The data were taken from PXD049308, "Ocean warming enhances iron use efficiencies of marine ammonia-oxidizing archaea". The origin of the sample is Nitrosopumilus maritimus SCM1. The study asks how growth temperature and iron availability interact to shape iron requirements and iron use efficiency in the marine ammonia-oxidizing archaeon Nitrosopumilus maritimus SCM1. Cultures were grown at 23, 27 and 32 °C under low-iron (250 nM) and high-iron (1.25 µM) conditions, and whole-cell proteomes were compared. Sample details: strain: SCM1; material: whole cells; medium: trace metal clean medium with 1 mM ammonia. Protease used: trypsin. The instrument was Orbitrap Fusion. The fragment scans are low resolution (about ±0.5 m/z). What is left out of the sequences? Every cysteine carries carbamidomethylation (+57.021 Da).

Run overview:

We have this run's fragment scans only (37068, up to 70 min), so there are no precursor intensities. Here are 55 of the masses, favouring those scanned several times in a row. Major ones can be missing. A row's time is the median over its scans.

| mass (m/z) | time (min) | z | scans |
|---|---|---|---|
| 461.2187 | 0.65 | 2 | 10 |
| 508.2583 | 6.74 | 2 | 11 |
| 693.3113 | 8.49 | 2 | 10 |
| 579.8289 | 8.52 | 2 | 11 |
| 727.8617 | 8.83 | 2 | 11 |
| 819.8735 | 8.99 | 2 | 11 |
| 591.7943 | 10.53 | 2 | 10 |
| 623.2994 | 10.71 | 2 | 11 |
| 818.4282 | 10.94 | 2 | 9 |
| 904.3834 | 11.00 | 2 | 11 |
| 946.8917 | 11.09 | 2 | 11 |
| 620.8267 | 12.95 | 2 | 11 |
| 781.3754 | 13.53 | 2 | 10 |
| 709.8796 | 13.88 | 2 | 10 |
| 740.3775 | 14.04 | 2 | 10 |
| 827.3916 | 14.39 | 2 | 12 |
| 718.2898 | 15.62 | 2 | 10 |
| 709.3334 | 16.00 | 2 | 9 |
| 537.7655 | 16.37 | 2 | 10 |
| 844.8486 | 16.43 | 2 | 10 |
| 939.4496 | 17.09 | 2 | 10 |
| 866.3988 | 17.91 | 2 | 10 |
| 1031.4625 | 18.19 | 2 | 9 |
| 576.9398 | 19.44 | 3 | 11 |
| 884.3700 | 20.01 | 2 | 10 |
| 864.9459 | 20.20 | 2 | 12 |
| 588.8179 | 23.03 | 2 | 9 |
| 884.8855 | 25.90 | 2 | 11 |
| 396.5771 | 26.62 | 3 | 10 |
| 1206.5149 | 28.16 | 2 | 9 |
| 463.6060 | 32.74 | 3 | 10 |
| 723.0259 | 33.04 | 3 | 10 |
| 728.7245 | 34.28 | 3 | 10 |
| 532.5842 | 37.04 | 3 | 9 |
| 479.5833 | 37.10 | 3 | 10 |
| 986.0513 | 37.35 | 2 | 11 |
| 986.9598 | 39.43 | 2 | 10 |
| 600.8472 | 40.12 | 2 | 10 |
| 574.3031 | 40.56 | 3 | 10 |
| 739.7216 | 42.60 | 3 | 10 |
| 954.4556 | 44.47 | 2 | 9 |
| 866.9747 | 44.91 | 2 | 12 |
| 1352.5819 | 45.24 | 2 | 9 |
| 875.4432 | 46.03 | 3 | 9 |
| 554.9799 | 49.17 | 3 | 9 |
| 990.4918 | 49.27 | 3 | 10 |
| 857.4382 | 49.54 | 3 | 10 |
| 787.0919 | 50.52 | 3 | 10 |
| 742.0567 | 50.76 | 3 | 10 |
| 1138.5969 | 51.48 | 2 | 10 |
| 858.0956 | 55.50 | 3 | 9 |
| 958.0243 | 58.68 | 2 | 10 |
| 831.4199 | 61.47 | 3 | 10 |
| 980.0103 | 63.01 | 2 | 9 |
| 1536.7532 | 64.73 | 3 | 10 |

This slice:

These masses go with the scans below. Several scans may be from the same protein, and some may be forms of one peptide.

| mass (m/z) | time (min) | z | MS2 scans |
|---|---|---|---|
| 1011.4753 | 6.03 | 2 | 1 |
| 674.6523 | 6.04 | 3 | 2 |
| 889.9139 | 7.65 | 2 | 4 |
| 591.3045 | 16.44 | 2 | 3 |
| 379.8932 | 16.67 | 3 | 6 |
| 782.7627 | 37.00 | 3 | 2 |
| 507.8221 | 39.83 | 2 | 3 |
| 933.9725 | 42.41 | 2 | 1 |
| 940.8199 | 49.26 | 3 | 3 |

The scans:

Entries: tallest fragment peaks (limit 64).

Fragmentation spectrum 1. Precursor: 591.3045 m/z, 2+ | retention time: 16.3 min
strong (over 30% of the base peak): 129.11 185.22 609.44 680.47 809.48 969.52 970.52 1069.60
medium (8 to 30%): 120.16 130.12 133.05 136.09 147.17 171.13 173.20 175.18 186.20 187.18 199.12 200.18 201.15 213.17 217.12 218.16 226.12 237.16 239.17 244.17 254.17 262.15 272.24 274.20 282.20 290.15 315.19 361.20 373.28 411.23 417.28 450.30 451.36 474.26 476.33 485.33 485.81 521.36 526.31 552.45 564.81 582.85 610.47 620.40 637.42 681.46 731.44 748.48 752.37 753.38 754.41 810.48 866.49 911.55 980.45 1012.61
Peak identities: 136.09 = Y immonium, 175.18 = y1, 185.22 = a2, 213.17 = b2, 373.28 = b3, 451.36 = y3, 474.26 = a4, 552.45 = y4, 609.44 = y5, 610.47 = y5 M+1, 680.47 = y6, 681.46 = y6 M+1, 731.44 = b7, 809.48 = y7, 810.48 = y7 M+1, 866.49 = a8, 969.52 = y8, 970.52 = y8 M+1
Proposed peptide: VLCEAGTYIR, near certain
Source protein: Probable tRNA pseudouridine synthase B (truB, A9A5A3)

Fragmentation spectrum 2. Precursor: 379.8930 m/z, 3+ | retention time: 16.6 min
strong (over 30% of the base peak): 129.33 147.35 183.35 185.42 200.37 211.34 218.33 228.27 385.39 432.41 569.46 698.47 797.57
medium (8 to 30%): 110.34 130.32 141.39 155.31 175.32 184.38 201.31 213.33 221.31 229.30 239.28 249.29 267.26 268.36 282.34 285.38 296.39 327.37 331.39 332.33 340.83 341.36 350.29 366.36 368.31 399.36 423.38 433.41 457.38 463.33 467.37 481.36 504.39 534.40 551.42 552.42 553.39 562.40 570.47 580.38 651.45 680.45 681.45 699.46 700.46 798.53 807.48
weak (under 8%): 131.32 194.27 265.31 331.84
Peak identities: 147.35 = y1, 200.37 = a2 or y2-H2O, 218.33 = y2, 228.27 = b2, 285.38 = y5^2 or b5^2, 331.39 = y3, 341.36 = b3, 399.36 = y7^2, 423.38 = b4-NH3, 432.41 = y4, 433.41 = y4 M+1, 551.42 = b5-H2O or y5-H2O, 552.42 = y5-NH3 or b5-NH3, 569.46 = y5 or b5, 698.47 = y6, 699.46 = y6 M+1, 797.57 = y7, 798.53 = y7 M+1, 807.48 = b7
Proposed peptide: LNLVEHTLAK, near certain
Source protein: Ribosomal protein S26E (Nmar_0923, A9A2A8)

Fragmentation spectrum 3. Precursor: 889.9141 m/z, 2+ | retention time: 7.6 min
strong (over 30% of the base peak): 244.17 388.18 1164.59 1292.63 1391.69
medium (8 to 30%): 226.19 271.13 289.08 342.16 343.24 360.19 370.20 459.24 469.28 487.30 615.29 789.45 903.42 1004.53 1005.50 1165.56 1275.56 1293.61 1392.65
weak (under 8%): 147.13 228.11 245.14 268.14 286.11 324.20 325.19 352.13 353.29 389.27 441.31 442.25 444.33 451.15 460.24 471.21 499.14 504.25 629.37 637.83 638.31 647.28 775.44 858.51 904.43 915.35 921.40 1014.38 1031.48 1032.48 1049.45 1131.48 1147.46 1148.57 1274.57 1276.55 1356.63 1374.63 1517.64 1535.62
Peak identities: 147.13 = y1, 226.19 = y2-H2O, 244.17 = y2, 271.13 = b4-H2O, 289.08 = b4, 325.19 = y3-H2O, 343.24 = y3, 360.19 = a5, 370.20 = b5-H2O, 388.18 = b5, 389.27 = b5 M+1, 444.33 = y4, 459.24 = a6, 469.28 = b6-H2O, 487.30 = b6, 615.29 = b7, 629.37 = y6, 637.83 = y11-H2O^2, 775.44 = b8, 789.45 = y7, 858.51 = b9-H2O, 903.42 = y8, 904.43 = y8 M+1, 1004.53 = y9, 1005.50 = y9 M+1, 1147.46 = y10-NH3, 1164.59 = y10, 1165.56 = y10 M+1, 1274.57 = y11-H2O, 1275.56 = y11-NH3, 1276.55 = y11-NH3 M+1, 1292.63 = y11, 1293.61 = y11 M+1, 1374.63 = y12-NH3, 1391.69 = y12, 1392.65 = y12 M+1, 1517.64 = b15-H2O, 1535.62 = b15
Proposed peptide: GSSGVVQCTNCGQTVPK, near certain
Source protein: Ribosomal protein S26E (Nmar_0923, A9A2A8)

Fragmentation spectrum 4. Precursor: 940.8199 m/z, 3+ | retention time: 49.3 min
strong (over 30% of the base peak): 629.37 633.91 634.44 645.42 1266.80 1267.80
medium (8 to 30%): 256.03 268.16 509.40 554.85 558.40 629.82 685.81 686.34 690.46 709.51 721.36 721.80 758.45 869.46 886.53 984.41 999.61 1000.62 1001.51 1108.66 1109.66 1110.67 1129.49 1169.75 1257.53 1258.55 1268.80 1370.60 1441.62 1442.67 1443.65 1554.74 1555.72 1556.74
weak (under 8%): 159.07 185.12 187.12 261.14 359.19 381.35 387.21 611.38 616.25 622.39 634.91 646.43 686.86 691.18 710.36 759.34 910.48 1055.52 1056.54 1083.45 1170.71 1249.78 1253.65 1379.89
Peak identities: 185.12 = b2-H2O, 256.03 = b3-H2O, 261.14 = y2, 359.19 = a4, 387.21 = b4, 558.40 = y5, 629.37 = b12^2, 633.91 = y12^2, 645.42 = y6, 646.43 = y6 M+1, 685.81 = b13^2, 690.46 = y13^2, 721.36 = b14^2, 758.45 = y7, 759.34 = y7 M+1, 869.46 = y8-NH3, 886.53 = y8, 910.48 = y18^2, 984.41 = b9-NH3, 999.61 = y9, 1000.62 = y9 M+1, 1129.49 = b11, 1169.75 = y11, 1170.71 = y11 M+1, 1249.78 = y12-NH3, 1257.53 = b12, 1258.55 = b12 M+1, 1266.80 = y12, 1267.80 = y12 M+1, 1370.60 = b13, 1379.89 = y13, 1441.62 = b14, 1442.67 = b14 M+1, 1554.74 = b15, 1555.72 = b15 M+1
Proposed peptide: DSAIDAMCHGAQLAIPGILQISPSLNK, near certain
Source protein: Probable tRNA pseudouridine synthase B (truB, A9A5A3)

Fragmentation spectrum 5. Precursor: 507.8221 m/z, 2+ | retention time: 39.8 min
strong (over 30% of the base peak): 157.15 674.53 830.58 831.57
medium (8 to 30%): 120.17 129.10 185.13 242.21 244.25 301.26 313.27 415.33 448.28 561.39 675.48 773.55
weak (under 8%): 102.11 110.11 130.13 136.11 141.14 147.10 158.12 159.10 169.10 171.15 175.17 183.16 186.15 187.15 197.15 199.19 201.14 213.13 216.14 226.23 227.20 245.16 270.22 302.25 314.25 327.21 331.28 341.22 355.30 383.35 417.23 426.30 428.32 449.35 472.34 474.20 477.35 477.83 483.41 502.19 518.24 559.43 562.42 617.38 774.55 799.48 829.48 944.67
Peak identities: 120.17 = F immonium, 129.10 = y1-H2O, 147.10 = y1, 157.15 = a2, 185.13 = b2, 226.23 = y2-H2O, 242.21 = b3, 244.25 = y2, 301.26 = y3, 313.27 = a4, 341.22 = b4, 448.28 = y4, 449.35 = y4 M+1, 472.34 = y9^2, 561.39 = y5, 562.42 = y5 M+1, 674.53 = y6, 675.48 = y6 M+1, 773.55 = y7, 774.55 = y7 M+1, 830.58 = y8, 831.57 = y8 M+1
Proposed peptide: ALGVLLFGPK, near certain
Source protein: Probable tRNA pseudouridine synthase B (truB, A9A5A3)

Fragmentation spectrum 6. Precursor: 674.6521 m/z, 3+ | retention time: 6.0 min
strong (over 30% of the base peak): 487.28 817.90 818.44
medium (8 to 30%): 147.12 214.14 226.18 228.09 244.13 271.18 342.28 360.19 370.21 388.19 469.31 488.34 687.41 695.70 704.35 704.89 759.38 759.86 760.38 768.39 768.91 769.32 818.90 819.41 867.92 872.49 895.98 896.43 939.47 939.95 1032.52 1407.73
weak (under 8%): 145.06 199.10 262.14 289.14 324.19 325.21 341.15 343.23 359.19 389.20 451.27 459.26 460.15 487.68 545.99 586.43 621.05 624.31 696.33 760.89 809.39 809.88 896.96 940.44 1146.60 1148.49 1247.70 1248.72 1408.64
Against scan 3, this peptide measures about 243.12 Da heavier. Shared peaks include that scan's b4, b5 and y1. Moved by the same mass: that scan's y3 to 586.43 (y5 here), y4 to 687.41 (y6 here), y6 to 872.49 (y8 here), y7 to 1032.52 (y9 here), y8 to 1146.60 (y10 here).
Peak identities: 145.06 = b2, 147.12 = y1, 214.14 = b3-H2O, 262.14 = y2, 271.18 = b4-H2O, 289.14 = b4, 360.19 = a5, 370.21 = b5-H2O, 388.19 = b5, 389.20 = b5 M+1, 459.26 = a6, 469.31 = y4-H2O or b6-H2O, 487.28 = y4 or b6, 586.43 = y5, 624.31 = y11^2, 687.41 = y6, 704.35 = y12^2, 759.38 = b15-H2O^2 or y13-H2O^2, 768.39 = y13^2 or b15^2, 817.90 = y14^2, 872.49 = y8, 895.98 = y16^2, 939.47 = y17^2, 1032.52 = y9, 1146.60 = y10, 1247.70 = y11, 1248.72 = y11 M+1, 1407.73 = y12, 1408.64 = y12 M+1
Proposed peptide: GSSGVVQCTNCGQTVPKDK, near certain
Source protein: Ribosomal protein S26E (Nmar_0923, A9A2A8)

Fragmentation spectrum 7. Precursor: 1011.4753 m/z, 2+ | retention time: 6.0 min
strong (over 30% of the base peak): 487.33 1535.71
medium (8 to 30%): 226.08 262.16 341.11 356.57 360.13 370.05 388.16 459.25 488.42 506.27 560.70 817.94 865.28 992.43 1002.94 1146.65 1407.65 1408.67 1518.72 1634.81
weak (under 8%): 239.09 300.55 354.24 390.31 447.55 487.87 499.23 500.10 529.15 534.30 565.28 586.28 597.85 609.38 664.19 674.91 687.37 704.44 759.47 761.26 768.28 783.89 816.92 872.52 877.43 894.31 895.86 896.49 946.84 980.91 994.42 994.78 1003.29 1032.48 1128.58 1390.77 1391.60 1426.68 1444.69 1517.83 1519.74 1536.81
Same neutral mass as scan 6, at another charge and at about the same time. Recurring here: scan 6's y5, y6, y8, y9, y10, y12, y12^2 and y14^2.
Peak identities: 262.16 = y2, 360.13 = a5, 388.16 = b5, 390.31 = y3, 459.25 = a6, 487.33 = y4 or b6, 586.28 = y5, 687.37 = y6, 704.44 = y12^2, 817.94 = y14^2, 872.52 = y8, 1032.48 = y9, 1128.58 = y10-H2O, 1146.65 = y10, 1407.65 = y12, 1408.67 = a14, 1518.72 = y13-NH3 or b15-NH3, 1535.71 = y13, 1536.81 = y13 M+1, 1634.81 = y14
Proposed peptide: GSSGVVQCTNCGQTVPKDK, near certain
Source protein: Ribosomal protein S26E (Nmar_0923, A9A2A8)

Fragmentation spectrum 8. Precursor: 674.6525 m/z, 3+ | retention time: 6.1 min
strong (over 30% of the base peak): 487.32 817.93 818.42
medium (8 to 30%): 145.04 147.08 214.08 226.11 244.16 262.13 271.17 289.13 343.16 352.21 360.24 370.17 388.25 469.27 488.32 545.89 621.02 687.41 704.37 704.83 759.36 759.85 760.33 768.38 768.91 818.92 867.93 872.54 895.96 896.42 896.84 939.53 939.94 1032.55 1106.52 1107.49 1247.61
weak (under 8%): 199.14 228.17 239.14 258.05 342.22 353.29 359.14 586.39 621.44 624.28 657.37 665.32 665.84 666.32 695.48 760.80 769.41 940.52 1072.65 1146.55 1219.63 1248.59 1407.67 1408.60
The same neutral mass as scan 7, in a different charge state and at about the same time. Recurring here: scan 7's y5, y6, y8, y9, y10, y12, y12^2 and y14^2.
Peak identities: 145.04 = b2, 147.08 = y1, 214.08 = b3-H2O, 262.13 = y2, 271.17 = b4-H2O, 289.13 = b4, 360.24 = a5, 370.17 = b5-H2O, 388.25 = b5, 469.27 = b6-H2O or y4-H2O, 487.32 = y4, 488.32 = y4 M+1, 545.89 = y14^3, 586.39 = y5, 624.28 = y11^2, 687.41 = y6, 695.48 = y12-H2O^2, 704.37 = y12^2, 759.36 = b15-H2O^2 or y13-H2O^2, 768.38 = y13^2 or b15^2, 817.93 = y14^2, 872.54 = y8, 896.42 = y16^2, 939.94 = y17^2, 1032.55 = y9, 1146.55 = y10, 1247.61 = y11, 1248.59 = y11 M+1, 1407.67 = y12
Proposed peptide: GSSGVVQCTNCGQTVPKDK, near certain
Source protein: Ribosomal protein S26E (Nmar_0923, A9A2A8)

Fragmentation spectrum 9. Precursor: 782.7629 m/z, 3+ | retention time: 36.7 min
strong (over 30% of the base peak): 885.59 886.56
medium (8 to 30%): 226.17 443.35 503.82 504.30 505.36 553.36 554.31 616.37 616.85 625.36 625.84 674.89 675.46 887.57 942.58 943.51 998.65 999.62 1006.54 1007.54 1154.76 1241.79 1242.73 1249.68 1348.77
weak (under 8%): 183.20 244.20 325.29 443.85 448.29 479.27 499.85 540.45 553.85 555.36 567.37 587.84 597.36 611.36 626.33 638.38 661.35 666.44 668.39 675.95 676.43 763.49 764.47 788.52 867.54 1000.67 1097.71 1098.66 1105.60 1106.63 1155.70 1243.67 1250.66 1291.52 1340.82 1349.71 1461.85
Peak identities: 443.35 = y9^2, 448.29 = y4, 499.85 = y10^2, 503.82 = b10^2, 505.36 = y5, 553.36 = b6, 587.84 = b12-H2O^2, 616.37 = b13-H2O^2, 625.36 = b13^2, 666.44 = b7, 674.89 = b14^2, 675.46 = y7, 763.49 = b8-H2O, 788.52 = y8, 867.54 = y9-H2O, 885.59 = y9, 886.56 = y9 M+1, 998.65 = y10, 999.62 = y10 M+1, 1006.54 = b10, 1007.54 = b10 M+1, 1097.71 = y11, 1105.60 = b11, 1154.76 = y12, 1155.70 = y12 M+1, 1241.79 = y13, 1242.73 = y13 M+1, 1249.68 = b13, 1250.66 = b13 M+1, 1340.82 = y14, 1348.77 = b14, 1349.71 = b14 M+1, 1461.85 = b15
Proposed peptide: IGHSGTLDPQVSGVLPLGLGEATK, near certain
Source protein: Probable tRNA pseudouridine synthase B (truB, A9A5A3)

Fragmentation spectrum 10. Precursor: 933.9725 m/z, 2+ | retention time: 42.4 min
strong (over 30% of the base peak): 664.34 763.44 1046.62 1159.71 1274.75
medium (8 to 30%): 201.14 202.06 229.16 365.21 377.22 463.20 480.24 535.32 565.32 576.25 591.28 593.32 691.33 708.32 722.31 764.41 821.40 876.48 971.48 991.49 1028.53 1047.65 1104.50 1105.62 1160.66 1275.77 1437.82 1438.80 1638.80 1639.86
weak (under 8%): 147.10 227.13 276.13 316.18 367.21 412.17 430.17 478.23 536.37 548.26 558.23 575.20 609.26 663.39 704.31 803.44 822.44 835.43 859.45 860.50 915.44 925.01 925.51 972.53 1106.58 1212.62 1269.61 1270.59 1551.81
Peak identities: 147.10 = y1, 201.14 = a2, 229.16 = b2, 276.13 = y2, 316.18 = b3, 377.22 = y3, 412.17 = b4-H2O, 430.17 = b4, 478.23 = y4, 535.32 = y5, 536.37 = y5 M+1, 565.32 = a5, 575.20 = b5-H2O, 576.25 = b5-NH3, 593.32 = b5, 664.34 = y6, 691.33 = b6-NH3, 708.32 = b6, 763.44 = y7, 764.41 = y7 M+1, 803.44 = b7-H2O, 821.40 = b7, 822.44 = b7 M+1, 859.45 = y8-NH3, 876.48 = y8, 915.44 = y9-H2O, 925.01 = parent-H2O^2, 991.49 = b9, 1028.53 = y10-H2O, 1046.62 = y10, 1047.65 = y10 M+1, 1104.50 = b10, 1105.62 = b10 M+1, 1159.71 = y11, 1160.66 = y11 M+1, 1274.75 = y12, 1275.77 = y12 M+1, 1437.82 = y13, 1438.80 = y13 M+1, 1551.81 = y14, 1638.80 = y15, 1639.86 = y15 M+1
Proposed peptide: VESNYDILGIVEGTTEK, near certain
Source protein: Heat shock protein DnaJ domain protein (Nmar_1767, A9A3W3)

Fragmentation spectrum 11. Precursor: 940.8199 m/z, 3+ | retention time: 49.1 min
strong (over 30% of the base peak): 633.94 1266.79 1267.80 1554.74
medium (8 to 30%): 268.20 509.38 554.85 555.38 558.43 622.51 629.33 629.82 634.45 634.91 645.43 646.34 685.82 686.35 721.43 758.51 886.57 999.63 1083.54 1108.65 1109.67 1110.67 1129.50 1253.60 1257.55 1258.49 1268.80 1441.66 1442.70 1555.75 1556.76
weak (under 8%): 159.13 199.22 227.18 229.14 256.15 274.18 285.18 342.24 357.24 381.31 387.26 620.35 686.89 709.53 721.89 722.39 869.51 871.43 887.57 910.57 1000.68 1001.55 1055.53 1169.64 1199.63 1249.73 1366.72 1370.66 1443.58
The same precursor as scan 4 and at about the same time. The peaks in common include scan 4's y6, y7, y8, y9, y11, y12, y12^2 and y18^2.
Peak identities: 256.15 = b3-H2O, 274.18 = b3, 357.24 = y3-NH3, 387.26 = b4, 555.38 = b6-H2O, 558.43 = y5, 629.33 = b12^2, 633.94 = y12^2, 645.43 = y6, 646.34 = y6 M+1, 685.82 = b13^2, 721.43 = b14^2, 758.51 = y7, 869.51 = y8-NH3, 886.57 = y8, 887.57 = y8 M+1, 910.57 = y18^2, 999.63 = y9, 1000.68 = y9 M+1, 1129.50 = b11, 1169.64 = y11, 1249.73 = y12-NH3, 1257.55 = b12, 1258.49 = b12 M+1, 1266.79 = y12, 1267.80 = y12 M+1, 1370.66 = b13, 1441.66 = b14, 1442.70 = b14 M+1, 1554.74 = b15, 1555.75 = b15 M+1
Proposed peptide: DSAIDAMCHGAQLAIPGILQISPSLNK, near certain
Source protein: Probable tRNA pseudouridine synthase B (truB, A9A5A3)

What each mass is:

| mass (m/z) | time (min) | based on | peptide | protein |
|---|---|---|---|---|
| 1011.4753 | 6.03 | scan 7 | GSSGVVQCTNCGQTVPKDK | Ribosomal protein S26E (A9A2A8) |
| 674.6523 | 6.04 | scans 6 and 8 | GSSGVVQCTNCGQTVPKDK | Ribosomal protein S26E (A9A2A8) |
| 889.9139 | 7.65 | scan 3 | GSSGVVQCTNCGQTVPK | Ribosomal protein S26E (A9A2A8) |
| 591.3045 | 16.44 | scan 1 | VLCEAGTYIR | truB |
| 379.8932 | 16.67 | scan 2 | LNLVEHTLAK | Ribosomal protein S26E (A9A2A8) |
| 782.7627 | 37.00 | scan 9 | IGHSGTLDPQVSGVLPLGLGEATK | truB |
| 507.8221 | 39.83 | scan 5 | ALGVLLFGPK | truB |
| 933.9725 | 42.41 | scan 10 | VESNYDILGIVEGTTEK | Heat shock protein DnaJ domain protein (A9A3W3) |
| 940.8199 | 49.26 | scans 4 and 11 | DSAIDAMCHGAQLAIPGILQISPSLNK | truB |

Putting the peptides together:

- Scans 1, 4, 5, 9 and 11: 4 peptides of Probable tRNA pseudouridine synthase B (truB, A9A5A3). These scans cover residues 65-98, 162-171 and 247-273 of its 332 residues.
- Scans 2, 3, 6, 7 and 8: 3 peptides of Ribosomal protein S26E (Nmar_0923, A9A2A8). These scans cover residues 16-34 and 42-51 of its 95 residues.